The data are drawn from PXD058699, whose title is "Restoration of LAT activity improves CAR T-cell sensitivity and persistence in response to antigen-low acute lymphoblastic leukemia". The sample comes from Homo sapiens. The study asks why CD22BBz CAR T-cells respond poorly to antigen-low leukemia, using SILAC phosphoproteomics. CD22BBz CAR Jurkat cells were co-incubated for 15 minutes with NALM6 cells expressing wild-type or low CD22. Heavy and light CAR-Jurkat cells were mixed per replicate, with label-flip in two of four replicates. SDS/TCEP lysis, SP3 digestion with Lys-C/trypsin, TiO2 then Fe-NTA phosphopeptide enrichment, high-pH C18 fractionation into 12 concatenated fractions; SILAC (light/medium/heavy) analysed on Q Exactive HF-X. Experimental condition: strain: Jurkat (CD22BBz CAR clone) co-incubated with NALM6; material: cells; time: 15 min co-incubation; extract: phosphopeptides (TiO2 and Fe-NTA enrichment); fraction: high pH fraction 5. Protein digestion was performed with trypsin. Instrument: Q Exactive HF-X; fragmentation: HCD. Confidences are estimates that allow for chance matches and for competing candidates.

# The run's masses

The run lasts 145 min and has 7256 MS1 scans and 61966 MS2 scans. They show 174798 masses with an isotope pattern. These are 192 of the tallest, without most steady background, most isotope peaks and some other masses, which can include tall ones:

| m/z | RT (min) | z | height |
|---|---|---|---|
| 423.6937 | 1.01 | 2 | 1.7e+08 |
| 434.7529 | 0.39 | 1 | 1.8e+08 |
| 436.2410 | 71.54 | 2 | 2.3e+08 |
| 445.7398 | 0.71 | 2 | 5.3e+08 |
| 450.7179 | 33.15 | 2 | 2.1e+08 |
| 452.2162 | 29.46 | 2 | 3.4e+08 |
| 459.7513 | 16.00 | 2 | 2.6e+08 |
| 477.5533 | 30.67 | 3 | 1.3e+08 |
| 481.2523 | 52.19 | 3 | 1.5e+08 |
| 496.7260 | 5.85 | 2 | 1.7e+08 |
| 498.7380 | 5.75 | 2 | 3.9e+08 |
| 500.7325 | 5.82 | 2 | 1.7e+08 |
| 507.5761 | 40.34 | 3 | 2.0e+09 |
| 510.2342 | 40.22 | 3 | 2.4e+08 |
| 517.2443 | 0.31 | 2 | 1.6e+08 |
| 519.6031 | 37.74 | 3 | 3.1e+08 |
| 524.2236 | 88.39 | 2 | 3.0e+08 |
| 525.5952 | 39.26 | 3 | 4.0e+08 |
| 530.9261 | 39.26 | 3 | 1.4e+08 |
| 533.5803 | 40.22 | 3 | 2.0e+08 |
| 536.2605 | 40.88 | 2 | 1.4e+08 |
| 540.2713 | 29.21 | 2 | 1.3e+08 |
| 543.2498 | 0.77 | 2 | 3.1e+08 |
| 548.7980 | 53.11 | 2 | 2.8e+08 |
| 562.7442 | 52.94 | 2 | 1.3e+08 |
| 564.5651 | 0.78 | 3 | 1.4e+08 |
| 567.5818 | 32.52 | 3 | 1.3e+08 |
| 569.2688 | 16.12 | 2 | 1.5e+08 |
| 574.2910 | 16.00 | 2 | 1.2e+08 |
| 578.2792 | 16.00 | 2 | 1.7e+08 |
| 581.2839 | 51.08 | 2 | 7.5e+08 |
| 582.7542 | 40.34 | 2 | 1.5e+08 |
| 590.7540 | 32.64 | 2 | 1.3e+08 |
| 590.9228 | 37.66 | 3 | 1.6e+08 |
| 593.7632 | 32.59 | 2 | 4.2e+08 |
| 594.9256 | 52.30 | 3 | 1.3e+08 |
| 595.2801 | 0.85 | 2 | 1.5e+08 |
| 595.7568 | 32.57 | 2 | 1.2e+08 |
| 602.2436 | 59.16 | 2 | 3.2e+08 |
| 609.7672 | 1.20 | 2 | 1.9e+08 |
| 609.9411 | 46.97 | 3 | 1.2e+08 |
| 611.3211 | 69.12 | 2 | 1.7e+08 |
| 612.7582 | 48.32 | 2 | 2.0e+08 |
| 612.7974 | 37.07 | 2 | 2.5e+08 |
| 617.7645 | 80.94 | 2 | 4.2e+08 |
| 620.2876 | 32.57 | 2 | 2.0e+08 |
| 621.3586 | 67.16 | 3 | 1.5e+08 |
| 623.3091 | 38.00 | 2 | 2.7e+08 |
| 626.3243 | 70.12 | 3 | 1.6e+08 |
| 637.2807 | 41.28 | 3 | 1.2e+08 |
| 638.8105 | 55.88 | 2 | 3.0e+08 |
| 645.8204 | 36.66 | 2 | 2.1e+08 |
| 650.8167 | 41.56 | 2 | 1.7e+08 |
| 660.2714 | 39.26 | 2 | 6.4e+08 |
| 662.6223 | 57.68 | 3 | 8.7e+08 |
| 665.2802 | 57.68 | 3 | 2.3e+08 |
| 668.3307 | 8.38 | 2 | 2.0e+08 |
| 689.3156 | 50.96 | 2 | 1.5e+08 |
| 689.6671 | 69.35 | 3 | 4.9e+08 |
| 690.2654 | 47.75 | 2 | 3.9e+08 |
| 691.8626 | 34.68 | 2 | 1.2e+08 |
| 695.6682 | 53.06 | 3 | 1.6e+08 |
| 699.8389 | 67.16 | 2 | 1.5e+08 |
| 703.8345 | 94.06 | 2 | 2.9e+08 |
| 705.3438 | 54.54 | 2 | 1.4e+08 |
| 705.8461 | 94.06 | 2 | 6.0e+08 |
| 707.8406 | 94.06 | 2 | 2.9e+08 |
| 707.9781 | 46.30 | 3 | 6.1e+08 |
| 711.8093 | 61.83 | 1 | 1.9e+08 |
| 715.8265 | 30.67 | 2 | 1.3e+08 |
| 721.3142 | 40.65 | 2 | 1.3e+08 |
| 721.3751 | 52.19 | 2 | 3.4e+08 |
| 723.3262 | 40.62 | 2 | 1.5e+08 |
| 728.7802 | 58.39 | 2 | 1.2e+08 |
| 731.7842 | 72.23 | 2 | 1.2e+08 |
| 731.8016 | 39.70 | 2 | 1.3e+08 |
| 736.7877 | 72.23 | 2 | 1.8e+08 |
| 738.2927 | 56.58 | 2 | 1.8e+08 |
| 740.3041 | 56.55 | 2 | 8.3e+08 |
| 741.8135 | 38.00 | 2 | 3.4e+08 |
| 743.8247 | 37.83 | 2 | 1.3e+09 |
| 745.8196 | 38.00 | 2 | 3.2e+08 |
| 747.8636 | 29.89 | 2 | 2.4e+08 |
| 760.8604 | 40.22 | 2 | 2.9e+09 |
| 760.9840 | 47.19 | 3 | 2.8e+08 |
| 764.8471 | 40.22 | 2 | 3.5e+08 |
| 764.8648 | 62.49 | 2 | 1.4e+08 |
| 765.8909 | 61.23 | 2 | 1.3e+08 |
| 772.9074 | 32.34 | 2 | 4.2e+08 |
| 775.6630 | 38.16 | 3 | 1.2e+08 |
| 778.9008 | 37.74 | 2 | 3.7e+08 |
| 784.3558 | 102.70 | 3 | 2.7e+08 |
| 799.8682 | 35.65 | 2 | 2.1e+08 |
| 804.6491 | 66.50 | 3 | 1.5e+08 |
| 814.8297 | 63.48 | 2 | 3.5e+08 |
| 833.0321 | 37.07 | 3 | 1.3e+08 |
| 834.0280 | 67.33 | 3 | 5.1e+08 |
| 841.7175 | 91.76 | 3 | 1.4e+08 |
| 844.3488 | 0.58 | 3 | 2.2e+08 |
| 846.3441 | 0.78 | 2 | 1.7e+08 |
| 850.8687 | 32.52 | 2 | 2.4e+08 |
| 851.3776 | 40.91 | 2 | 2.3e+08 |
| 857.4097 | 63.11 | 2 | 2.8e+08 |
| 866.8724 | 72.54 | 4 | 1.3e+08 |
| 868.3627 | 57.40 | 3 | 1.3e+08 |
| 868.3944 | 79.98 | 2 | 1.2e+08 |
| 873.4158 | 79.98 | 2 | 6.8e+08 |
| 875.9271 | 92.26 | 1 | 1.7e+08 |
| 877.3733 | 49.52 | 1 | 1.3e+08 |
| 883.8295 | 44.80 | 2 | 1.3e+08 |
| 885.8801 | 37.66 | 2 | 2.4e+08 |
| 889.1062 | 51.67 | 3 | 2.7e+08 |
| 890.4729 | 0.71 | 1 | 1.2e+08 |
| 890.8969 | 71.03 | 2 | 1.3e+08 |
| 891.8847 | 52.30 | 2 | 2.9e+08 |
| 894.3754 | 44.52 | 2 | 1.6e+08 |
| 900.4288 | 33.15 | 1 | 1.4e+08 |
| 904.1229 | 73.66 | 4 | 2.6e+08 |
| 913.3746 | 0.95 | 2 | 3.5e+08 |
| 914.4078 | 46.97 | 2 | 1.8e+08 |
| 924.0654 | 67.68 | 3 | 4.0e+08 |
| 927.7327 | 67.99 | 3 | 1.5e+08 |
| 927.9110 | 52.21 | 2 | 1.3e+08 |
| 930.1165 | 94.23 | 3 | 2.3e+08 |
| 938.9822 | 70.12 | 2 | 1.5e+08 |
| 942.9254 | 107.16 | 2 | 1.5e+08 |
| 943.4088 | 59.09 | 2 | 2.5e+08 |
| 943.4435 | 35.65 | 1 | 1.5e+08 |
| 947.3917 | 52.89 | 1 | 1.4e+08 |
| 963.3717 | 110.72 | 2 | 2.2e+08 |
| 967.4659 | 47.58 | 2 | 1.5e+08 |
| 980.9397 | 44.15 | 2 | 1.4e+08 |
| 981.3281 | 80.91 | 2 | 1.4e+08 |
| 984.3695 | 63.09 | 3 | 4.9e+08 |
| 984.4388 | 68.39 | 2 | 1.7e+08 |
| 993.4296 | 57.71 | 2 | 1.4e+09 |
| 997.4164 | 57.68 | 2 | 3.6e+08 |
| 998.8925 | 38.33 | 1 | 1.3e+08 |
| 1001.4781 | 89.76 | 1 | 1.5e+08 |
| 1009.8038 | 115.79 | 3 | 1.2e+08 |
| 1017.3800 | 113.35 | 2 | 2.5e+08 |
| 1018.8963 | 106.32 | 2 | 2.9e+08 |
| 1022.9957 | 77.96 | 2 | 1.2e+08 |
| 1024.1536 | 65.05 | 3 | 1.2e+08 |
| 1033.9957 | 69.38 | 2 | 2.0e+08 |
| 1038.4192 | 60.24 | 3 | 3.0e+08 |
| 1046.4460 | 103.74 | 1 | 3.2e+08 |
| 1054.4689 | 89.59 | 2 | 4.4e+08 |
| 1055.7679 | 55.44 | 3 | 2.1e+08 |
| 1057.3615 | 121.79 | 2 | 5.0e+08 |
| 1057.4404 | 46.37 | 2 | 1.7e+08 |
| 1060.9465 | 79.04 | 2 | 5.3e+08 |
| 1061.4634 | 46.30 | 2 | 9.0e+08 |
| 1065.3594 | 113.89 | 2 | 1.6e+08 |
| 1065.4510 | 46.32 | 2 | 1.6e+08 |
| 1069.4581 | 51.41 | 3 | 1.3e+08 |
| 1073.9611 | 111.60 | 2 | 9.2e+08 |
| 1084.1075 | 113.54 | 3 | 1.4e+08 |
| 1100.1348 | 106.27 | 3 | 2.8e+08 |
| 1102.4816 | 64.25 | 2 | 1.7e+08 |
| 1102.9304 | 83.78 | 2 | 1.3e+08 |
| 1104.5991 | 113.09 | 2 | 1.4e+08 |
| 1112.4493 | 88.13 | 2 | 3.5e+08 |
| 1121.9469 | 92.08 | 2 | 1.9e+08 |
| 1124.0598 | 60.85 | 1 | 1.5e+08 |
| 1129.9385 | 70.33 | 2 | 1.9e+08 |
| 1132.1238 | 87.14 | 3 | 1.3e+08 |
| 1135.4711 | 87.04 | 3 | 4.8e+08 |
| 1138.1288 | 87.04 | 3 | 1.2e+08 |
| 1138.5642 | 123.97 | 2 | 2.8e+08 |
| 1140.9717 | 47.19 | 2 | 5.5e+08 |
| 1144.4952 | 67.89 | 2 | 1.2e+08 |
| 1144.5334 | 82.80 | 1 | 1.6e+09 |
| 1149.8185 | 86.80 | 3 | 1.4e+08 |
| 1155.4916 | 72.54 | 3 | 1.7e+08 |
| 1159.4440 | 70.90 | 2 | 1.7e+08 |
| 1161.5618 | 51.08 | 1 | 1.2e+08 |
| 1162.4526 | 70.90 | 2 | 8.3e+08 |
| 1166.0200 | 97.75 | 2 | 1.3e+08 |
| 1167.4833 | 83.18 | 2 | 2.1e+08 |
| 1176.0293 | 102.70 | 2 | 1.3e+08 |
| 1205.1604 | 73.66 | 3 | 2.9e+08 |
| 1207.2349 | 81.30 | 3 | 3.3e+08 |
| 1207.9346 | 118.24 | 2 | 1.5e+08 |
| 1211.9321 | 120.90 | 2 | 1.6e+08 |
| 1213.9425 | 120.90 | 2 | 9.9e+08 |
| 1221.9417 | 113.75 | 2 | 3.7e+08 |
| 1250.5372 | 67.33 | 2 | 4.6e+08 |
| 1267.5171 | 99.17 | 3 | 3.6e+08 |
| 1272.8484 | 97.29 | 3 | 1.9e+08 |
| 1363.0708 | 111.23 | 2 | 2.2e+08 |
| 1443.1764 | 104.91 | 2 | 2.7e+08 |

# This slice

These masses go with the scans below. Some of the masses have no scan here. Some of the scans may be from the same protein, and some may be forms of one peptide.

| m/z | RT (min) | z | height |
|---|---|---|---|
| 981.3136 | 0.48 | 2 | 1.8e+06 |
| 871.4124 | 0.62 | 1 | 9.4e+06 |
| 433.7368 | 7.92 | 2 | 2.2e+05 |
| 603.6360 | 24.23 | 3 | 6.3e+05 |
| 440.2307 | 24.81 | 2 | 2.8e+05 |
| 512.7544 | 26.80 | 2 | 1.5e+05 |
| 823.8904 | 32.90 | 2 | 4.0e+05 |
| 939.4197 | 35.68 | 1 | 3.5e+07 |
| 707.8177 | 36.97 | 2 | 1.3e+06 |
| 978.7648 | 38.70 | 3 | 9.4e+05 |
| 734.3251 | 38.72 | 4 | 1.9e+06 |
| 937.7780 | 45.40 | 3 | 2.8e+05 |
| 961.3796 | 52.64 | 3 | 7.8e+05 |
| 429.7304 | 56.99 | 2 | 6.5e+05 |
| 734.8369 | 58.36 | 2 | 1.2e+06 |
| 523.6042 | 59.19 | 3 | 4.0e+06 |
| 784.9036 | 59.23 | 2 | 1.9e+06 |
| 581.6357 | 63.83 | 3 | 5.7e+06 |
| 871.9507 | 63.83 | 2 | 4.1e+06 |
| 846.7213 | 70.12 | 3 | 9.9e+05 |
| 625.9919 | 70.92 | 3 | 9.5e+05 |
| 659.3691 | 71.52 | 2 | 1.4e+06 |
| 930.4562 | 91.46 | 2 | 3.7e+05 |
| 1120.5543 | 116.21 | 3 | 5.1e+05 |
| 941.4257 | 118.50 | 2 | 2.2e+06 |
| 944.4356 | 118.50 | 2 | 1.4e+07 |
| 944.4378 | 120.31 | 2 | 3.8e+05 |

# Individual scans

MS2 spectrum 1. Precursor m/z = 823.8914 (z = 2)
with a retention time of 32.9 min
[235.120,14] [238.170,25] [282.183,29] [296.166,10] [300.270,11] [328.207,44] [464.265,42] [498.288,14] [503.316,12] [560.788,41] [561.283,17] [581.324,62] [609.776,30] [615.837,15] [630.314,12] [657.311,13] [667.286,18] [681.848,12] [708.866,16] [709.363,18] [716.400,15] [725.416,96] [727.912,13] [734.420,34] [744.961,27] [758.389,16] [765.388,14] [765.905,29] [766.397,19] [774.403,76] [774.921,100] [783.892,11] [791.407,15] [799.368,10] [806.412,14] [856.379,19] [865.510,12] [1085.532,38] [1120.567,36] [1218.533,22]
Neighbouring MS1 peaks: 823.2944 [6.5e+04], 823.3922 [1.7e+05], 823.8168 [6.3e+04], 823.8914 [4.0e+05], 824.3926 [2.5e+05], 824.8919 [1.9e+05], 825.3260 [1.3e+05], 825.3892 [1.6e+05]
Sequence: VSLEPHQGPGT[+79.9663]PESK[+4.0251] (fairly confident, 90%)
From: Nuclear mitotic apparatus protein 1 (NUMA1, Q14980)
Ion assignments:
- 464.265: y4
- 560.788: y11-H3PO4^2+
- 1085.532: b11-H3PO4
- 1120.567: y11-H3PO4
- 609.776: y11^2+
- 282.183: b3-H2O
- 238.170: y2
- 1218.533: y11
- 856.379: y8
- 758.389: y8-H3PO4
- 791.407: b7
- 681.848: y13-H3PO4^2+
- 799.368: y7

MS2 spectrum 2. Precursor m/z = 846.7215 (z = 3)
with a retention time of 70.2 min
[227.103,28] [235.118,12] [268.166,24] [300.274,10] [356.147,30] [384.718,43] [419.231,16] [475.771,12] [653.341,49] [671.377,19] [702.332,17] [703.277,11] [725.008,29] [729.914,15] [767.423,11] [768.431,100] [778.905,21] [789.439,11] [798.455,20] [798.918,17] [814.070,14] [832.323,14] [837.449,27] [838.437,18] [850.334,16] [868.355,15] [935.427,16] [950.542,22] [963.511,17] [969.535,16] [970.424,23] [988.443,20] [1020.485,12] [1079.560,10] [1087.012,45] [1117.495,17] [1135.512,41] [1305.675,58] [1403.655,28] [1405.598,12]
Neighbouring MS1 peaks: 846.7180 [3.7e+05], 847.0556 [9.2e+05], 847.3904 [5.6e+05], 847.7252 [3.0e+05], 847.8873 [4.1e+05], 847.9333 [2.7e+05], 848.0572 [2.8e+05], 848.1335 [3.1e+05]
Sequence: APVPSTC[+57.0215]SSTFPEELS[+79.9663]PPSHQAK[+4.0251] (fairly confident, 90%)
From: Nuclear mitotic apparatus protein 1 (NUMA1, Q14980)
Ion assignments:
- 768.431: y7
- 1305.675: y12-H3PO4
- 653.341: y12-H3PO4^2+
- 1087.012: y20-H3PO4^2+
- 384.718: y7^2+
- 1135.512: b11
- 356.147: PEE internal
- 227.103: PE internal
- 1403.655: y12
- 837.449: y8-H3PO4
- 268.166: b3
- 970.424: b10-H2O
- 950.542: y9-H3PO4
- 988.443: b10
- 671.377: y6
- 702.332: y12^2+
- 1117.495: b11-H2O
- 935.427: y8
- 419.231: y8-H3PO4^2+
- 814.070: p-H3PO4^3+
- 475.771: y9-H3PO4^2+

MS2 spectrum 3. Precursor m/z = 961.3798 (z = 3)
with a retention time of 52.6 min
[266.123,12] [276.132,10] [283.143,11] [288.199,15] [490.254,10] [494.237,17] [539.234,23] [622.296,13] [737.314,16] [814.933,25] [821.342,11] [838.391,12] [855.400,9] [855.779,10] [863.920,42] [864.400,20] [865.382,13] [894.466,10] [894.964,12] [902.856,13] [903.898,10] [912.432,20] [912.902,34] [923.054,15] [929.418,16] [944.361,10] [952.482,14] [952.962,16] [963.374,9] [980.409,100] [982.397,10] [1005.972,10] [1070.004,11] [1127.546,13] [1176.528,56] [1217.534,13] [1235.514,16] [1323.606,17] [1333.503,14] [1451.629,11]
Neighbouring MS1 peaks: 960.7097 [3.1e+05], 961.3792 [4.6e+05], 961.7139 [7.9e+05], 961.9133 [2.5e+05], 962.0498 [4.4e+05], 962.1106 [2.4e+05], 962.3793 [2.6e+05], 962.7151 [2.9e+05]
Sequence: HQEVQDQDPVFQGS[+79.9663]DSS[+79.9663]GYQSDHK[+4.0251] (tentative, 40%); alternatively HQEVQDQDPVFQGS[+79.9663]DS[+79.9663]SGYQSDHK[+4.0251] (doubtful, 30%); alternatively HQEVQDQDPVFQGSDS[+79.9663]S[+79.9663]GYQSDHK[+4.0251] (doubtful, 25%)
From: DNA-directed RNA polymerase I subunit RPA43 (POLR1F, Q3B726)
Ion assignments, assuming the first:
- 980.409: b8
- 1176.528: b10
- 539.234: b9^2+
- 1323.606: b11
- 494.237: b4
- 737.314: b6
- 288.199: y2
- 1333.503: y12-H3PO4
- 622.296: b5
- 865.382: b7
- 838.391: y7
- 266.123: b2
- 1451.629: b12
- 490.254: y4
- 963.374: b8-NH3

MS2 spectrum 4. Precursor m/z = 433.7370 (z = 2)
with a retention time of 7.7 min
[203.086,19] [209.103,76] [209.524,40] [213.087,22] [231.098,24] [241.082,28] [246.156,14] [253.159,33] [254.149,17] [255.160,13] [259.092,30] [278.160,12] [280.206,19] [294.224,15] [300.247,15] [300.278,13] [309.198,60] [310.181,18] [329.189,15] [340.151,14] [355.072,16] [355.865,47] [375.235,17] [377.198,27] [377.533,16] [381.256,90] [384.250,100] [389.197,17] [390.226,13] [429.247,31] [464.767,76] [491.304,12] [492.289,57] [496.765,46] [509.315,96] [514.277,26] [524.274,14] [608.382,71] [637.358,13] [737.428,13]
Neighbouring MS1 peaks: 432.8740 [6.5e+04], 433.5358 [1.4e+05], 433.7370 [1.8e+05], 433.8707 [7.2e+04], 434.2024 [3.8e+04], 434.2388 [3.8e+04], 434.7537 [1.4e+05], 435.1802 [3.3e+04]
Sequence: EEVQSLR[+6.0201] (confident, 99%)
From: Nuclear mitotic apparatus protein 1 (NUMA1, Q14980)
Ion assignments:
- 509.315: y4
- 381.256: y3
- 608.382: y5
- 492.289: y4-NH3
- 259.092: b2
- 241.082: b2-H2O
- 231.098: a2
- 294.224: y2
- 246.156: y4-H2O^2+
- 340.151: b3-H2O
- 737.428: y6
- 255.160: y4^2+
- 491.304: y4-H2O

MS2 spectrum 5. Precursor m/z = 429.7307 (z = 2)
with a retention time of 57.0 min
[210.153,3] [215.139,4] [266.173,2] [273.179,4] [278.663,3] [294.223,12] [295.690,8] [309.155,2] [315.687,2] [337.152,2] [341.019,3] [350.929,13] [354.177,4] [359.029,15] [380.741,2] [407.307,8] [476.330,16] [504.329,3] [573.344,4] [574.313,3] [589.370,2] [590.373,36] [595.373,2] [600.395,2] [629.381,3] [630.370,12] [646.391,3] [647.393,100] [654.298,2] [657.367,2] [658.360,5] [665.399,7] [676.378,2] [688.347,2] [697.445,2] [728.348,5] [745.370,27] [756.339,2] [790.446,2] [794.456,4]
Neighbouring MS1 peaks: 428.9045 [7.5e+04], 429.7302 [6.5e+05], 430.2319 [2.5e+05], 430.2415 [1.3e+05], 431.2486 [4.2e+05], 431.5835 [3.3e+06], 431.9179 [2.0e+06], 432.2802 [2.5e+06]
Sequence: LGNS[+79.9663]LLR[+6.0201] (confident, 99%)
From: Nuclear mitotic apparatus protein 1 (NUMA1, Q14980)
Ion assignments:
- 647.393: y6-H3PO4
- 590.373: y5-H3PO4
- 745.370: y6
- 476.330: y4-H3PO4
- 294.223: y2
- 407.307: y3
- 295.690: y5-H3PO4^2+
- 728.348: y6-NH3
- 354.177: b4-H3PO4
- 688.347: y5
- 380.741: p-H3PO4^2+

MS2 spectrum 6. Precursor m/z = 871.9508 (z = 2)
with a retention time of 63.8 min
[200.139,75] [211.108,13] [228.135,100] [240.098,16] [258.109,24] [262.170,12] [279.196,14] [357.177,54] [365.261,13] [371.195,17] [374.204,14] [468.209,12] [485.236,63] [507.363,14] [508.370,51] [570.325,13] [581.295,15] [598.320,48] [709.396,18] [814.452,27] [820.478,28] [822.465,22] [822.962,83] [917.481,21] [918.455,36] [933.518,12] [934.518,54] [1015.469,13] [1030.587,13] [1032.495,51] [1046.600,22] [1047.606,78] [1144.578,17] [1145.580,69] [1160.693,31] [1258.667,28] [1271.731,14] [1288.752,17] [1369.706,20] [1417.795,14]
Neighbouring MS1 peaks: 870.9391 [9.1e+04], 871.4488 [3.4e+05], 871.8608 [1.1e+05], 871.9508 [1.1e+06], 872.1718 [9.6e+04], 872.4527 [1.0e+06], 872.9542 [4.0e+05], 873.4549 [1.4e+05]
Sequence: NLEQILNGGES[+79.9663]PK[+4.0251]QK[+4.0251] (confident, 99%)
From: Striatin-3 (STRN3, Q13033)
Ion assignments:
- 228.135: b2
- 822.962: p-H3PO4^2+
- 1047.606: y10-H3PO4
- 200.139: a2
- 1145.580: y10
- 485.236: b4
- 357.177: b3
- 934.518: y9-H3PO4
- 508.370: y4
- 1032.495: y9
- 598.320: b5
- 918.455: y8
- 1160.693: y11-H3PO4
- 820.478: y8-H3PO4
- 1258.667: y11
- 258.109: EQ internal
- 1369.706: y12-NH3
- 709.396: y13-H3PO4^2+
- 371.195: LEQ internal
- 1288.752: y12-H3PO4
- 240.098: EQ-H2O internal
- 581.295: b5-NH3
- 1417.795: y13-H3PO4
- 279.196: y2
- 570.325: a5
- 1015.469: y9-NH3
- 211.108: b2-NH3
- 468.209: b4-NH3
- 262.170: y2-NH3

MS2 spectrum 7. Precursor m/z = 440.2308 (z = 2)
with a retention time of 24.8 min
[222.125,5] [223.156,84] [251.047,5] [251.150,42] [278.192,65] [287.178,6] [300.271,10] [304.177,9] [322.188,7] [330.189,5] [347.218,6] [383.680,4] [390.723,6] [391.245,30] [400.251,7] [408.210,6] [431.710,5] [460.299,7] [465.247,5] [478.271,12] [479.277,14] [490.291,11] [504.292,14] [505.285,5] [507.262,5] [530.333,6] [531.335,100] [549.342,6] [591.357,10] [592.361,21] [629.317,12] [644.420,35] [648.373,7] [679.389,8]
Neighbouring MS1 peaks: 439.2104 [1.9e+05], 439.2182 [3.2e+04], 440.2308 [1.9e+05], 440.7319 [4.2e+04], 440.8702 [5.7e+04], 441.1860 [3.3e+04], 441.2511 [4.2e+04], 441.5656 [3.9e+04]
Sequence: HIALS[+79.9663]PR[+6.0201] (tentative, 50%); alternatively HLALS[+79.9663]PR[+6.0201] (tentative, 50%)
From: DNA-directed RNA polymerase I subunit RPA43 (POLR1F, Q3B726) (or a close relative)
Ion assignments, assuming the first:
- 531.335: y5-H3PO4
- 223.156: a2
- 278.192: y2
- 251.150: b2
- 644.420: y6-H3PO4
- 391.245: p-H3PO4^2+
- 504.292: b5-H3PO4
- 629.317: y5
- 304.177: b3-H2O
- 322.188: b3
- 460.299: y4-H3PO4
- 347.218: y3-H3PO4
- 431.710: p-NH3^2+

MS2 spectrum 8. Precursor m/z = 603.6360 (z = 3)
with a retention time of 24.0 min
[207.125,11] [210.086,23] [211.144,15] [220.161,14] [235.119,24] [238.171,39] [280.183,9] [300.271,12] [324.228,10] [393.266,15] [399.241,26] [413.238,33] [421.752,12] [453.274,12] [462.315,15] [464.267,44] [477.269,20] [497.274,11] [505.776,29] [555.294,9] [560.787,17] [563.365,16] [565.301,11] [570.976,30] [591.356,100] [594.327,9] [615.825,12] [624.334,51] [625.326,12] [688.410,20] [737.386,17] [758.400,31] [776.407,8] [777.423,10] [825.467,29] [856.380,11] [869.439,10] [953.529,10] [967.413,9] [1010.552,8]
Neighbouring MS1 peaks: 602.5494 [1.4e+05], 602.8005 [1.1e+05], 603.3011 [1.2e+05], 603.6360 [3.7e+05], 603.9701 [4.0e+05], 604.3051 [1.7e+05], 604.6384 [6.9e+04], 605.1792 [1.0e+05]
Relative to scan 1, the neutral mass is about 162.12 Da heavier. The peaks in common include scan 1's y2, y4 and y8. Moved by the same mass: scan 1's b7 to 953.529 (b8 here).
Sequence: R[+6.0201]VSLEPHQGPGT[+79.9663]PESK[+4.0251] (confident, 99%)
From: Nuclear mitotic apparatus protein 1 (NUMA1, Q14980)
Ion assignments:
- 591.356: b5
- 624.334: b12-H3PO4^2+
- 464.267: y4
- 238.171: y2
- 413.238: b7^2+
- 758.400: y8-H3PO4
- 570.976: p-H3PO4^3+
- 505.776: b9^2+
- 825.467: b7
- 235.119: PH internal
- 688.410: b6
- 477.269: b8^2+
- 737.386: b14-H3PO4^2+
- 560.787: y11-H3PO4^2+
- 563.365: a5
- 462.315: b4
- 220.161: y2-H2O
- 856.380: y8
- 207.125: PH-CO internal
- 953.529: b8
- 967.413: y9-NH3
- 1010.552: b9

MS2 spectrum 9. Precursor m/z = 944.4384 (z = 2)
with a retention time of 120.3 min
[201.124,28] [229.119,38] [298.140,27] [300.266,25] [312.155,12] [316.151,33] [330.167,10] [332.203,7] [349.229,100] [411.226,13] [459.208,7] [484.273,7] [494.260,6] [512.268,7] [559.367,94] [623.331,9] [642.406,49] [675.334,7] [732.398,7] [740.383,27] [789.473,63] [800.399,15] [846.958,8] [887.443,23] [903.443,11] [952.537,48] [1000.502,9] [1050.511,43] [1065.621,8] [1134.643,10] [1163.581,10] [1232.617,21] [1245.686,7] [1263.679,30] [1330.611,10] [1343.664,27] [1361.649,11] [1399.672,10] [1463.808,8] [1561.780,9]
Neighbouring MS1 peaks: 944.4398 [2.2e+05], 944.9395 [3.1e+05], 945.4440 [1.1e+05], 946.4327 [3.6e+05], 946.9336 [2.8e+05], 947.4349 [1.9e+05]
Sequence: VESLES[+79.9663]LYFT[+79.9663]PIPAR[+6.0201] (confident, 99%)
From: Nuclear mitotic apparatus protein 1 (NUMA1, Q14980)
Ion assignments:
- 349.229: y3
- 559.367: y5
- 789.473: y7-H3PO4
- 642.406: y6-H3PO4
- 952.537: y8-H3PO4
- 1050.511: y8
- 229.119: b2
- 316.151: b3
- 201.124: a2
- 298.140: b3-H2O
- 740.383: y6
- 887.443: y7
- 1232.617: y10-H3PO4
- 411.226: b4-H2O
- 312.155: ESL-H2O internal
- 903.443: b8-H3PO4
- 1361.649: y11-H3PO4
- 330.167: ESL internal
- 1330.611: y10
- 1561.780: y13-H3PO4
- 1065.621: y9-H3PO4
- 332.203: y3-NH3
- 459.208: ESLE internal

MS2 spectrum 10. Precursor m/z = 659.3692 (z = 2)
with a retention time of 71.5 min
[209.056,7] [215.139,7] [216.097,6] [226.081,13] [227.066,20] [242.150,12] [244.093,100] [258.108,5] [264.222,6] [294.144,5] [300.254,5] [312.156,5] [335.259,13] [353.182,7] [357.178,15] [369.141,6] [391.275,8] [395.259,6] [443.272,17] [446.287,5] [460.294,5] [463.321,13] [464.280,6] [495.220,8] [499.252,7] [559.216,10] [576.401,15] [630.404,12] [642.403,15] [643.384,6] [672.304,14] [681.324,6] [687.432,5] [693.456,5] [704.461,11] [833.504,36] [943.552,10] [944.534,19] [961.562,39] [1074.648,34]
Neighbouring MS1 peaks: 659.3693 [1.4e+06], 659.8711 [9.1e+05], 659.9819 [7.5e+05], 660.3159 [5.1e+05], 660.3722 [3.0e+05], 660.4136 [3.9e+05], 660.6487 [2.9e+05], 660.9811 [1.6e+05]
Sequence: DQLQEQLQALK[+4.0251] (confident, 99%)
From: Nuclear mitotic apparatus protein 1 (NUMA1, Q14980)
Ion assignments:
- 244.093: b2
- 961.562: y8
- 833.504: y7
- 1074.648: y9
- 227.066: b2-NH3
- 944.534: y8-NH3
- 357.178: b3
- 576.401: y5
- 226.081: b2-H2O
- 463.321: y4
- 335.259: y3
- 242.150: QL internal
- 704.461: y6
- 943.552: y8-H2O
- 499.252: QLQE internal
- 264.222: y2
- 216.097: a2
- 687.432: y6-NH3
- 258.108: QE internal
- 446.287: y4-NH3

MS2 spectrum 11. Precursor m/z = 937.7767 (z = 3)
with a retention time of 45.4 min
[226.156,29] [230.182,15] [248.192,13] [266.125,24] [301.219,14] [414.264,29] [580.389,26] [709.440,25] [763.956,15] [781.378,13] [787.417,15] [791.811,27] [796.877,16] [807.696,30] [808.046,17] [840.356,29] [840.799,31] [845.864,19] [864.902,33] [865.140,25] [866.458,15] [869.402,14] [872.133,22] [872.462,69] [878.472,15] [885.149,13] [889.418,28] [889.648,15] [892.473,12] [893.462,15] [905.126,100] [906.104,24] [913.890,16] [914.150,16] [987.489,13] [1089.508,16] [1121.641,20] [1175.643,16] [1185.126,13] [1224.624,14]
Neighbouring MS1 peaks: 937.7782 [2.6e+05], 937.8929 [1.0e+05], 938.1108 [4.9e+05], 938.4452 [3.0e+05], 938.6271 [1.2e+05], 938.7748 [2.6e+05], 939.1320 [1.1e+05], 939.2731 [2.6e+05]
Sequence: HQFGNHIEGS[+79.9663]PER[+6.0201]DPSPVPK[+4.0251]PS[+79.9663]PK[+4.0251] (tentative, 55%); alternatively something else (tentative, 45%)
From: EF-hand calcium-binding domain-containing protein 7 (EFCAB7, A8K855), if the peptide is right
Ion assignments:
- 905.126: p-H3PO4^3+
- 414.264: y4-H3PO4
- 266.125: b2
- 1121.641: y10
- 845.864: b14^2+
- 796.877: b14-H3PO4^2+
- 763.956: y14-H3PO4^2+
- 230.182: y2-H2O
- 1224.624: y22-H3PO4^2+
- 248.192: y2

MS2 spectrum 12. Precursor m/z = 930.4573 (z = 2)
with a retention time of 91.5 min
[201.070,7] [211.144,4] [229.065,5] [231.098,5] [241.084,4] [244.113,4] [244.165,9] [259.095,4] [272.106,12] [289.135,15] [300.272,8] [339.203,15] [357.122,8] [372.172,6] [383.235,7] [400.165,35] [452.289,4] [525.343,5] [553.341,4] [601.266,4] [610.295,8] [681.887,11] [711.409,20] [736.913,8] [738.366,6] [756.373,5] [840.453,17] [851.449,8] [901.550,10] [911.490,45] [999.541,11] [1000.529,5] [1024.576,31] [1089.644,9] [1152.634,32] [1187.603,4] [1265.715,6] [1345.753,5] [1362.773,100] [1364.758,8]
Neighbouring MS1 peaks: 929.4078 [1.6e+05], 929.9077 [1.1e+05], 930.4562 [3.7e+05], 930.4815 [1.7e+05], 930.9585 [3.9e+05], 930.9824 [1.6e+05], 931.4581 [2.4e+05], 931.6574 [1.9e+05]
Sequence: AS[+79.9663]MQPIQIAEGTGITTR[+6.0201] (confident, 99%)
From: Nuclear mitotic apparatus protein 1 (NUMA1, Q14980)
Ion assignments:
- 1362.773: y13
- 911.490: y9
- 400.165: b4-H3PO4
- 1152.634: y11
- 1024.576: y10
- 711.409: y7
- 840.453: y8
- 339.203: QPI internal
- 272.106: b3-H3PO4
- 681.887: y13^2+
- 851.449: b8-H3PO4
- 736.913: y14-H2O^2+
- 383.235: y3
- 738.366: b7-H3PO4
- 1265.715: y12
- 1345.753: y13-NH3
- 452.289: PIQI internal
- 553.341: y5
- 211.144: PI internal

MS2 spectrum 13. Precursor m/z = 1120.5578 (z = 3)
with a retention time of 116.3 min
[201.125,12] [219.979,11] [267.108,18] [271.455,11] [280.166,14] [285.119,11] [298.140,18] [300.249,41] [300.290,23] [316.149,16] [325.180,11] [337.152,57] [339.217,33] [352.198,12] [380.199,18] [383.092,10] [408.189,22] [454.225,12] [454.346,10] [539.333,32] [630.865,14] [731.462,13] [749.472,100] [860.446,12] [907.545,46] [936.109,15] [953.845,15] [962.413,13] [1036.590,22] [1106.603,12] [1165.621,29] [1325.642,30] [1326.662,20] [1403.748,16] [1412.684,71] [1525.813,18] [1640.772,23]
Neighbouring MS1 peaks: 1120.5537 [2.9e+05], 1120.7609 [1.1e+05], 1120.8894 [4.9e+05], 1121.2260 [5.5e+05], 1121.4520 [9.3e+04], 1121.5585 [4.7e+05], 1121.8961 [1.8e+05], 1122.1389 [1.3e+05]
Sequence: EPQAK[+4.0251]PQLDLS[+79.9663]IDSLDLSC[+57.0215]EEGTPLSITSK[+4.0251] (tentative, 55%); alternatively EPQAK[+4.0251]PQLDLSIDS[+79.9663]LDLSC[+57.0215]EEGTPLSITSK[+4.0251] (doubtful, 35%)
From: Nuclear mitotic apparatus protein 1 (NUMA1, Q14980)
Ion assignments, assuming the first:
- 749.472: y7
- 1412.684: y13
- 337.152: b3-H2O
- 907.545: y9
- 339.217: y3
- 539.333: y5
- 1325.642: y12
- 1165.621: y11
- 1640.772: y15
- 1036.590: y10
- 408.189: b4-H2O
- 298.140: IDS-H2O internal
- 316.149: IDS internal
- 731.462: y7-H2O
- 1106.603: b10-H2O
- 201.125: SL internal

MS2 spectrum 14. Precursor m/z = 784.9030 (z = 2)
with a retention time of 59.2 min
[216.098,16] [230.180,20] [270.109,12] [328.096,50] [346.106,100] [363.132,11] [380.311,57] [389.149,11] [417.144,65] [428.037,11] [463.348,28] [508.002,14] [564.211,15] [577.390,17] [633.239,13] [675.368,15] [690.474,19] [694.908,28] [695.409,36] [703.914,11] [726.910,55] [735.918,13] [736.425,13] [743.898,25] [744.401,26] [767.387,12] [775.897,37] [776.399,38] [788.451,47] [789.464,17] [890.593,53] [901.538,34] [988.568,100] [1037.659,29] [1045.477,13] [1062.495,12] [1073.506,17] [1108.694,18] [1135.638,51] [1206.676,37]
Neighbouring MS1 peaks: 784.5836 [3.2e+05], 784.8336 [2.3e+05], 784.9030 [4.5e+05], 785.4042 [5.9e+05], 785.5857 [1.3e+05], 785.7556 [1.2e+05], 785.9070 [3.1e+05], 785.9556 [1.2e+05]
Sequence: QSM[+15.9949]AFSILNT[+79.9663]PK[+4.0251]K[+4.0251] (confident, 99%)
From: Nuclear mitotic apparatus protein 1 (NUMA1, Q14980)
Ion assignments:
- 988.568: y8
- 346.106: b3-NH3
- 417.144: b4-NH3
- 380.311: y3
- 890.593: y8-H3PO4
- 1135.638: y9
- 788.451: y6
- 776.399: p-H2O^2+ M+1
- 1206.676: y10
- 775.897: p-H2O^2+
- 901.538: y7
- 1037.659: y9-H3PO4
- 463.348: y4-H3PO4
- 230.180: PK[+4.0251] internal
- 690.474: y6-H3PO4
- 1108.694: y10-H3PO4
- 577.390: y5-H3PO4
- 216.098: b2
- 675.368: y5
- 564.211: b5-NH3
- 736.425: p-H3PO4^2+ M+1
- 735.918: p-H3PO4^2+
- 363.132: b3

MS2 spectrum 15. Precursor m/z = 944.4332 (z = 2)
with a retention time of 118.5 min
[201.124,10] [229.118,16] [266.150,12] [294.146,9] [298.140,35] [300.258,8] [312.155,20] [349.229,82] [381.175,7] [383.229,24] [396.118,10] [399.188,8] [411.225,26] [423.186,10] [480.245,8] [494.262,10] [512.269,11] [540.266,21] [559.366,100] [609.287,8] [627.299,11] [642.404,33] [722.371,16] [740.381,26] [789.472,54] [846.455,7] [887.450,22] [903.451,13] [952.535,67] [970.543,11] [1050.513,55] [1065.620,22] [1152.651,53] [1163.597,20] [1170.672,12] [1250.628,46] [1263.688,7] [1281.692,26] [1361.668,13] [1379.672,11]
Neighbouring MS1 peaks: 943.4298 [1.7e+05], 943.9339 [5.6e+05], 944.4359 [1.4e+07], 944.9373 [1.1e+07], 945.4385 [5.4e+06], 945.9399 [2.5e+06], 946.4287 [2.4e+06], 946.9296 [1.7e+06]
Same precursor as scan 9, but 2 min earlier. A modification may sit on another residue here, which would move the fragments between the two sites. The peaks in common include that scan's b2, y3, y5, y6, y7 and y8.
Sequence: VES[+79.9663]LESLYFT[+79.9663]PIPAR[+6.0201] (confident, 99%)
From: Nuclear mitotic apparatus protein 1 (NUMA1, Q14980)
Ion assignments:
- 559.366: y5
- 349.229: y3
- 952.535: y8-H3PO4
- 1050.513: y8
- 789.472: y7-H3PO4
- 1152.651: y10-H3PO4
- 1250.628: y10
- 298.140: b3-H3PO4
- 642.404: y6-H3PO4
- 1281.692: y11-H3PO4
- 411.225: b4-H3PO4
- 740.381: y6
- 1065.620: y9-H3PO4
- 887.450: y7
- 540.266: b5-H3PO4
- 1163.597: y9
- 722.371: y6-H2O
- 229.118: b2
- 1361.668: y11-H2O
- 903.451: b8-H3PO4
- 1379.672: y11
- 627.299: b6-H3PO4
- 396.118: b3
- 201.124: a2

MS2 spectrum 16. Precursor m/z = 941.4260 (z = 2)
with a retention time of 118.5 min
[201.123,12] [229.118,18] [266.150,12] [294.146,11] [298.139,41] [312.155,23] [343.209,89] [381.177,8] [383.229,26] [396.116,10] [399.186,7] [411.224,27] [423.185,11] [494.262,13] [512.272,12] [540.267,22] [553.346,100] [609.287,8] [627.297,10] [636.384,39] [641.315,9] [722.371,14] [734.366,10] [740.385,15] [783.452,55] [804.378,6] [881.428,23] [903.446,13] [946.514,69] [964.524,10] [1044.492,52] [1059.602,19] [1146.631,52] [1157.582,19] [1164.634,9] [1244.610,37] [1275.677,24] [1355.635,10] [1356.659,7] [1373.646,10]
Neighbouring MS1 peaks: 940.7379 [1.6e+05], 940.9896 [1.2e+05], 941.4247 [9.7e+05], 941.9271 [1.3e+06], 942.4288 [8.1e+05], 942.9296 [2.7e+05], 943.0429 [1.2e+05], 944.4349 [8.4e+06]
Relative to scan 15, this peptide measures about 6.01 Da lighter. Recurring here: that scan's b2 and b3. Shifted by that mass: that scan's y3 to 343.209, y5 to 553.346, y6 to 734.366, y7 to 881.428, y8 to 1044.492.
Sequence: VES[+79.9663]LESLYFT[+79.9663]PIPAR (confident, 99%)
From: Nuclear mitotic apparatus protein 1 (NUMA1, Q14980)
Ion assignments:
- 553.346: y5
- 343.209: y3
- 946.514: y8-H3PO4
- 783.452: y7-H3PO4
- 1044.492: y8
- 1146.631: y10-H3PO4
- 298.139: b3-H3PO4
- 636.384: y6-H3PO4
- 1244.610: y10
- 411.224: b4-H3PO4
- 1275.677: y11-H3PO4
- 881.428: y7
- 540.267: b5-H3PO4
- 1059.602: y9-H3PO4
- 1157.582: y9
- 229.118: b2
- 740.385: b7-H3PO4
- 903.446: b8-H3PO4
- 201.123: a2
- 1373.646: y11
- 627.297: b6-H3PO4
- 1355.635: y11-H2O
- 734.366: y6
- 396.116: b3

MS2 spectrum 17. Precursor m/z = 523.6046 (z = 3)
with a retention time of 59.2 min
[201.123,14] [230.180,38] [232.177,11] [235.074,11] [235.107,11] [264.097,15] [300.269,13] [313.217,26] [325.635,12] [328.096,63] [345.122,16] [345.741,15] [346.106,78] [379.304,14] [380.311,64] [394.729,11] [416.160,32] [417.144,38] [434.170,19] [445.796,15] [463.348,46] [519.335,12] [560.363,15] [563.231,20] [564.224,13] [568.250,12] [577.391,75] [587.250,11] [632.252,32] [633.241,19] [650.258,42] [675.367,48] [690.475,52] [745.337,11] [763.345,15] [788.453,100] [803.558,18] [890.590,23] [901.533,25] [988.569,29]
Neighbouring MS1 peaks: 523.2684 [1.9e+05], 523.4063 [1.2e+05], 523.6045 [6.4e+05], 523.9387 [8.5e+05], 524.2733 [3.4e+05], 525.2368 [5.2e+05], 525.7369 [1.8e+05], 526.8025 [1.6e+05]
The same neutral mass as scan 14, in a different charge state and at about the same time. Recurring here: that scan's y3, y5, y6, y7 and y8.
Sequence: QSM[+15.9949]AFSILNT[+79.9663]PK[+4.0251]K[+4.0251] (confident, 99%)
From: Nuclear mitotic apparatus protein 1 (NUMA1, Q14980)
Ion assignments:
- 788.453: y6
- 346.106: b3-NH3
- 577.391: y5-H3PO4
- 380.311: y3
- 690.475: y6-H3PO4
- 675.367: y5
- 463.348: y4-H3PO4
- 650.258: b6-H2O
- 417.144: b4-NH3
- 230.180: PK[+4.0251] internal
- 416.160: b4-H2O
- 988.569: y8
- 901.533: y7
- 890.590: y8-H3PO4
- 563.231: b5-H2O
- 434.170: b4
- 803.558: y7-H3PO4
- 345.122: b3-H2O
- 763.345: b7-H2O
- 445.796: y8-H3PO4^2+
- 345.741: y6-H3PO4^2+
- 201.123: SI internal
- 519.335: y9-H3PO4^2+
- 394.729: y6^2+
- 235.107: FS internal
- 232.177: y4-H3PO4^2+
- 235.074: SM[+15.9949] internal

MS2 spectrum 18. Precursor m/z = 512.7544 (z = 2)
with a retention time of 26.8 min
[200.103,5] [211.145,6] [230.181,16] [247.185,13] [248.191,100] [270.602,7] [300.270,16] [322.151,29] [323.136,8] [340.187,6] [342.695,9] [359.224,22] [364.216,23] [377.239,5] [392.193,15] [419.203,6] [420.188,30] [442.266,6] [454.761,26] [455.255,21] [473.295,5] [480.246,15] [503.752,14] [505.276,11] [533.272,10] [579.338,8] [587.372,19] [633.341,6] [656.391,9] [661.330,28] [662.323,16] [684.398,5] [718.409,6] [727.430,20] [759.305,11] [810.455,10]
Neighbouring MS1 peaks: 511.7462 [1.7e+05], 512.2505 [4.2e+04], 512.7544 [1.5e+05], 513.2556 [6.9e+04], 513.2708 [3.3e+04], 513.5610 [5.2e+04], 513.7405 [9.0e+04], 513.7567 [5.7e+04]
Sequence: QAAS[+79.9663]PLEPK[+4.0251] (confident, 99%)
From: Nuclear mitotic apparatus protein 1 (NUMA1, Q14980)
Ion assignments:
- 248.191: y2
- 364.216: y7-H3PO4^2+
- 359.224: y3-H2O
- 727.430: y7-H3PO4
- 587.372: y5
- 230.181: y2-H2O
- 503.752: p-H2O^2+
- 759.305: b7-H2O
- 656.391: y6-H3PO4
- 340.187: PLE internal
- 211.145: PL internal
- 377.239: y3
- 473.295: y4-NH3
- 200.103: b2

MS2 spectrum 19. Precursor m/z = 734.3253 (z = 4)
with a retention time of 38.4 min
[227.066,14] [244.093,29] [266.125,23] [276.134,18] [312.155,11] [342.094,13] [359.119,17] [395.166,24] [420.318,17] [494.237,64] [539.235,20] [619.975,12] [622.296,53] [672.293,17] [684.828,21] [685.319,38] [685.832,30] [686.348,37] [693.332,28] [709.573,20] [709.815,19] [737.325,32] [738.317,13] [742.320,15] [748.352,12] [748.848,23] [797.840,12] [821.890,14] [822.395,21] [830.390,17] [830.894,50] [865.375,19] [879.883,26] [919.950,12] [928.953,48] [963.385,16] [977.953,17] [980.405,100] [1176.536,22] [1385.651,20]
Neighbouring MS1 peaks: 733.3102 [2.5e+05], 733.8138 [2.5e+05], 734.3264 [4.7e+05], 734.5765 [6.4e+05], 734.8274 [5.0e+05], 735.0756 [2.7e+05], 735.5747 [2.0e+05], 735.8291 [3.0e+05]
Sequence: HQEVQDQDPVFQGSDSSGYQS[+79.9663]DHK[+4.0251]K[+4.0251] (tentative, 60%); alternatively HQEVQDQDPVFQGSDS[+79.9663]SGYQSDHK[+4.0251]K[+4.0251] (doubtful, 15%); alternatively HQEVQDQDPVFQGSDSS[+79.9663]GYQSDHK[+4.0251]K[+4.0251] (doubtful, 15%); alternatively HQEVQDQDPVFQGS[+79.9663]DSSGYQSDHK[+4.0251]K[+4.0251] (doubtful, 10%)
From: DNA-directed RNA polymerase I subunit RPA43 (POLR1F, Q3B726)
Ion assignments, assuming the first:
- 980.405: b8
- 494.237: b4
- 622.296: b5
- 830.894: y15-H3PO4^2+
- 928.953: y17-H3PO4^2+
- 685.319: y5-NH3
- 737.325: b6
- 244.093: QD internal
- 693.332: y13-H3PO4^2+
- 879.883: y15^2+
- 395.166: b3
- 266.125: b2
- 1176.536: b10
- 1385.651: y13-H3PO4
- 539.235: b9^2+
- 865.375: b7
- 276.134: FQ internal
- 830.390: y6
- 420.318: y3
- 977.953: y17^2+
- 359.119: DQD internal
- 963.385: b8-NH3
- 742.320: y13^2+
- 797.840: y14-NH3^2+
- 312.155: DPV internal

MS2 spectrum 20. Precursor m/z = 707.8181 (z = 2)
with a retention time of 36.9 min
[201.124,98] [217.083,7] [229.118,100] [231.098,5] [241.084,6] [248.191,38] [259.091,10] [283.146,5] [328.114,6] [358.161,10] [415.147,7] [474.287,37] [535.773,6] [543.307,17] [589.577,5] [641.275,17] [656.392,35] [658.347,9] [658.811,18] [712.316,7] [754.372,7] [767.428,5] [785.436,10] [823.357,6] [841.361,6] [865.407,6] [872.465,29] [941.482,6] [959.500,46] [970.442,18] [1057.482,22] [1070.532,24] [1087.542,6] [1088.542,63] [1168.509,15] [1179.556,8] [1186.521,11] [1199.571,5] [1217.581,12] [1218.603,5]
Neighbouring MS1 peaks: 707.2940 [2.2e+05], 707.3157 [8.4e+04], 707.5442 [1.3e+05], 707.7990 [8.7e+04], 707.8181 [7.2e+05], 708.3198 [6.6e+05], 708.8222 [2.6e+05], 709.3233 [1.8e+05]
Sequence: VEESSEIS[+79.9663]PEPK[+4.0251] (confident, 99%)
From: Ubiquitin carboxyl-terminal hydrolase 1 (USP1, O94782)
Ion assignments:
- 229.118: b2
- 201.124: a2
- 1088.542: y10-H3PO4
- 959.500: y9-H3PO4
- 248.191: y2
- 474.287: y4
- 656.392: y6-H3PO4
- 872.465: y8-H3PO4
- 1057.482: y9
- 970.442: y8
- 543.307: y5-H3PO4
- 1168.509: y10-H2O
- 1217.581: y11-H3PO4
- 1186.521: y10
- 259.091: EE internal
- 358.161: b3
- 785.436: y7-H3PO4
- 217.083: ES internal
- 754.372: y6
- 865.407: y7-H2O
- 241.084: EE-H2O internal
- 231.098: EE-CO internal

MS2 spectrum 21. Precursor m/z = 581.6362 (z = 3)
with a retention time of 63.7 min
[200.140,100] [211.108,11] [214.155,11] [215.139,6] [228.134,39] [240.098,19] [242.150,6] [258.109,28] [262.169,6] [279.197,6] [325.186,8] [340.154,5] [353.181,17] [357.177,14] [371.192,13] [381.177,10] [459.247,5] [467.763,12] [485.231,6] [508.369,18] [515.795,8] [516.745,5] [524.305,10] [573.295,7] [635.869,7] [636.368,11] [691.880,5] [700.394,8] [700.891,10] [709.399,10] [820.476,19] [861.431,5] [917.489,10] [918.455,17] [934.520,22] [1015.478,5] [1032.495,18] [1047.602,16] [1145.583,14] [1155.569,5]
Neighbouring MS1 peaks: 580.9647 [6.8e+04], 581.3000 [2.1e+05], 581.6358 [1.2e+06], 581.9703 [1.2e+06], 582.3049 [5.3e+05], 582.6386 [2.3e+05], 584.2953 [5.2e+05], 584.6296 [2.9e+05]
The same neutral mass as scan 6, at another charge and at about the same time. The peaks in common include scan 6's b2, b3, b4, y2, y4, y8, y9 and y10.
Sequence: NLEQILNGGES[+79.9663]PK[+4.0251]QK[+4.0251] (confident, 99%)
From: Striatin-3 (STRN3, Q13033)
Ion assignments:
- 200.140: a2
- 228.134: b2
- 258.109: EQ internal
- 934.520: y9-H3PO4
- 240.098: EQ-H2O internal
- 820.476: y8-H3PO4
- 508.369: y4
- 1032.495: y9
- 353.181: LEQ-H2O internal
- 918.455: y8
- 1047.602: y10-H3PO4
- 1145.583: y10
- 357.177: b3
- 371.192: LEQ internal
- 467.763: y9-H3PO4^2+
- 214.155: QI-CO internal
- 211.108: b2-NH3
- 709.399: y13-H3PO4^2+
- 524.305: y10-H3PO4^2+
- 573.295: y10^2+
- 485.231: b4
- 279.197: y2
- 242.150: QI internal
- 262.169: y2-NH3
- 1015.478: y9-NH3
- 516.745: y9^2+
- 340.154: b3-NH3
- 861.431: y7

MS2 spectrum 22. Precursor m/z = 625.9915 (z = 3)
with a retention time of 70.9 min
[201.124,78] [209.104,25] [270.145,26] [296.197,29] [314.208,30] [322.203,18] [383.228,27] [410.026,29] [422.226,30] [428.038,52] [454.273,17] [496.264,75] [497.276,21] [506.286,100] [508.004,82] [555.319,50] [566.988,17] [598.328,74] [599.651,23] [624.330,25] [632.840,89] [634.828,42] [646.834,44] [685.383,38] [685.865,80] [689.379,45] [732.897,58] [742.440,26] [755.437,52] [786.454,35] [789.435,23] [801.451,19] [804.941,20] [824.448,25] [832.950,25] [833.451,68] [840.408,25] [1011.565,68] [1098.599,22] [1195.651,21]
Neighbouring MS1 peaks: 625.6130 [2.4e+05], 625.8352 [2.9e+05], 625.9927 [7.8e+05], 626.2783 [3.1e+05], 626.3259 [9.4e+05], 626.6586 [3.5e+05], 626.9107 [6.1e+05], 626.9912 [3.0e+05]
Sequence: LSLSLS[+79.9663]PSPQTGK[+4.0251]PSMR[+6.0201] (confident, 99%)
From: Sperm-associated antigen 5 (SPAG5, Q96R06)
Ion assignments:
- 506.286: y9^2+
- 632.840: y12-H3PO4^2+
- 201.124: b2
- 496.264: y4
- 598.328: y11^2+
- 1011.565: y9
- 732.897: y14-H3PO4^2+
- 689.379: y13-H3PO4^2+
- 786.454: y7
- 314.208: b3
- 296.197: b3-H2O
- 383.228: b4-H2O
- 832.950: y16-H3PO4^2+
- 789.435: y15-H3PO4^2+
- 1098.599: y10
- 497.276: y9-H2O^2+
- 1195.651: y11

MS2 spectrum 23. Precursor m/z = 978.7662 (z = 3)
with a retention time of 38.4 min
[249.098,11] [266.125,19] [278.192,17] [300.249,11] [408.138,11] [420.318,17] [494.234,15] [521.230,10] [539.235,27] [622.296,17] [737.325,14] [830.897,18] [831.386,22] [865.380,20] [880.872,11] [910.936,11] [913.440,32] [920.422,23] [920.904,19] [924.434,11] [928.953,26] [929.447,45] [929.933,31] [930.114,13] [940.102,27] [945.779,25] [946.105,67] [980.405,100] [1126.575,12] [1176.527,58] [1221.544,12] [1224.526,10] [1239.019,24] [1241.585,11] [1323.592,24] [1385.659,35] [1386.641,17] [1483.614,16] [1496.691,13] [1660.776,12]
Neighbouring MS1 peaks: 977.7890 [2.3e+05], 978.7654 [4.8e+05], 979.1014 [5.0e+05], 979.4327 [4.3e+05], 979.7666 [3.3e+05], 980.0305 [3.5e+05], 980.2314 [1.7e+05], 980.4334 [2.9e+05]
Sequence: HQEVQDQDPVFQGSDSSGYQS[+79.9663]DHK[+4.0251]K[+4.0251] (tentative, 45%); alternatively HQEVQDQDPVFQGSDSS[+79.9663]GYQSDHK[+4.0251]K[+4.0251] (doubtful, 30%); alternatively HQEVQDQDPVFQGSDS[+79.9663]SGYQSDHK[+4.0251]K[+4.0251] (doubtful, 25%)
From: DNA-directed RNA polymerase I subunit RPA43 (POLR1F, Q3B726)
Ion assignments, assuming the first:
- 980.405: b8
- 946.105: p-H3PO4^3+
- 1176.527: b10
- 929.447: y17-H3PO4^2+ M+1
- 1385.659: y13-H3PO4
- 539.235: b9^2+
- 928.953: y17-H3PO4^2+
- 1323.592: b11
- 920.422: y16-H2O^2+
- 865.380: b7
- 266.125: b2
- 920.904: y16-NH3^2+
- 830.897: y15-H3PO4^2+
- 420.318: y3
- 622.296: b5
- 1483.614: y13
- 494.234: b4
- 737.325: b6
- 1126.575: y10-H3PO4
- 1660.776: y15-H3PO4
- 1241.585: y11-H3PO4
- 249.098: b2-NH3

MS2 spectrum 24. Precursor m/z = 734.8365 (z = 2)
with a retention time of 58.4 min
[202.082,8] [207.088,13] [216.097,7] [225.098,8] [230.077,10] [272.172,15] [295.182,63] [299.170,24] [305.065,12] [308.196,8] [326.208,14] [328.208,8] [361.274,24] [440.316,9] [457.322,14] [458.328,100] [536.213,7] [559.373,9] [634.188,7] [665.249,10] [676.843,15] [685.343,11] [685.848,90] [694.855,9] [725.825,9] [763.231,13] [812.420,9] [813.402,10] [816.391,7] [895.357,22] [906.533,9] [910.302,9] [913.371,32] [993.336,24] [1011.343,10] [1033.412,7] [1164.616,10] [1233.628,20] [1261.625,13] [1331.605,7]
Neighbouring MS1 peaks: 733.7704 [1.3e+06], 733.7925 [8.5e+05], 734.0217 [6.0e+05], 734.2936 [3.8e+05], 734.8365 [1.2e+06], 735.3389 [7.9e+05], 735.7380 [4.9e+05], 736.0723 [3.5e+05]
Sequence: HS[+79.9663]EEAEFTPPLK[+4.0251] (confident, 99%)
From: DNA-directed RNA polymerase I subunit RPA43 (POLR1F, Q3B726)
Ion assignments:
- 458.328: y4
- 685.848: p-H3PO4^2+
- 913.371: b8-H3PO4
- 361.274: y3
- 993.336: b8-H2O
- 1233.628: y11-H3PO4
- 207.088: b2-H3PO4
- 763.231: b6
- 305.065: b2
- 1164.616: y10
- 1011.343: b8
- 665.249: b6-H3PO4
- 440.316: y4-H2O
- 559.373: y5
- 906.533: y8
- 910.302: b7
- 725.825: p-H2O^2+
- 308.196: PPL internal
- 536.213: b5-H3PO4
- 634.188: b5
- 1331.605: y11

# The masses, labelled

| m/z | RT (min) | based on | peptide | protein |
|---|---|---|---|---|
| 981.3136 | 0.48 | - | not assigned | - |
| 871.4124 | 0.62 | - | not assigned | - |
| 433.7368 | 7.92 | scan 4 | EEVQSLR[+6.0201] | NUMA1 |
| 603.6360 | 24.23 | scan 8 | R[+6.0201]VSLEPHQGPGT[+79.9663]PESK[+4.0251] | NUMA1 |
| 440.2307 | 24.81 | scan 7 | HIALS[+79.9663]PR[+6.0201] (I or L uncertain) | POLR1F (or a close relative) |
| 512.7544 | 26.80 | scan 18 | QAAS[+79.9663]PLEPK[+4.0251] | NUMA1 |
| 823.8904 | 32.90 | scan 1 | VSLEPHQGPGT[+79.9663]PESK[+4.0251] | NUMA1 |
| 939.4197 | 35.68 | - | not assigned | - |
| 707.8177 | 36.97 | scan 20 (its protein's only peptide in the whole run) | VEESSEIS[+79.9663]PEPK[+4.0251] | USP1 (rests on one peptide) |
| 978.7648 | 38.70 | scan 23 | HQEVQDQDPVFQGSDSSGYQS[+79.9663]DHK[+4.0251]K[+4.0251] (site uncertain) | POLR1F |
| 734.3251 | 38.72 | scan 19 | HQEVQDQDPVFQGSDSSGYQS[+79.9663]DHK[+4.0251]K[+4.0251] (site uncertain) | POLR1F |
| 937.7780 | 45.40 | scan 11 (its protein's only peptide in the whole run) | HQFGNHIEGS[+79.9663]PER[+6.0201]DPSPVPK[+4.0251]PS[+79.9663]PK[+4.0251] (uncertain) | EFCAB7, if the peptide is right (rests on one peptide) |
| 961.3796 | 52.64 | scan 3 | HQEVQDQDPVFQGS[+79.9663]DSS[+79.9663]GYQSDHK[+4.0251] (site uncertain) | POLR1F |
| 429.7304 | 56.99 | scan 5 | LGNS[+79.9663]LLR[+6.0201] | NUMA1 |
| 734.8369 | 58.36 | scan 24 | HS[+79.9663]EEAEFTPPLK[+4.0251] | POLR1F |
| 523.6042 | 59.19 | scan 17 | QSM[+15.9949]AFSILNT[+79.9663]PK[+4.0251]K[+4.0251] | NUMA1 |
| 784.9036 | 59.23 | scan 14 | QSM[+15.9949]AFSILNT[+79.9663]PK[+4.0251]K[+4.0251] | NUMA1 |
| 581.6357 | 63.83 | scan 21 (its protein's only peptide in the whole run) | NLEQILNGGES[+79.9663]PK[+4.0251]QK[+4.0251] | STRN3 (rests on one peptide) |
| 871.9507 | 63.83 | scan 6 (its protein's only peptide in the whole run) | NLEQILNGGES[+79.9663]PK[+4.0251]QK[+4.0251] | STRN3 (rests on one peptide) |
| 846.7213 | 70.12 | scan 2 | APVPSTC[+57.0215]SSTFPEELS[+79.9663]PPSHQAK[+4.0251] | NUMA1 |
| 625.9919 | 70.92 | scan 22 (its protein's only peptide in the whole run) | LSLSLS[+79.9663]PSPQTGK[+4.0251]PSMR[+6.0201] | SPAG5 (rests on one peptide) |
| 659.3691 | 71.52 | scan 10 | DQLQEQLQALK[+4.0251] | NUMA1 |
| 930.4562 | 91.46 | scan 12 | AS[+79.9663]MQPIQIAEGTGITTR[+6.0201] | NUMA1 |
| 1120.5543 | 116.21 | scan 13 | EPQAK[+4.0251]PQLDLS[+79.9663]IDSLDLSC[+57.0215]EEGTPLSITSK[+4.0251] (site uncertain) | NUMA1 |
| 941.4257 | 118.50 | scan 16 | VES[+79.9663]LESLYFT[+79.9663]PIPAR | NUMA1 |
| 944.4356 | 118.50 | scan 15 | VES[+79.9663]LESLYFT[+79.9663]PIPAR[+6.0201] | NUMA1 |
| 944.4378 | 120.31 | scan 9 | VESLES[+79.9663]LYFT[+79.9663]PIPAR[+6.0201] | NUMA1 |

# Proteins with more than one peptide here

- Scans 1, 2, 4, 5, 8, 9, 10, 12, 13, 14, 15, 16, 17 and 18: 11 peptides of Nuclear mitotic apparatus protein 1 (NUMA1, Q14980). These scans cover residues 154-176, 268-276, 698-708, 1292-1298, 1711-1740, 1767-1781, 1968-1984, 1989-2004 and 2046-2065 of its 2115 residues.
- Scans 3, 7, 19, 23 and 24: 4 peptides of DNA-directed RNA polymerase I subunit RPA43 (POLR1F, Q3B726). These scans cover residues 56-62, 284-308 and 315-326 of its 338 residues. 1 of the peptides could also come from a close relative.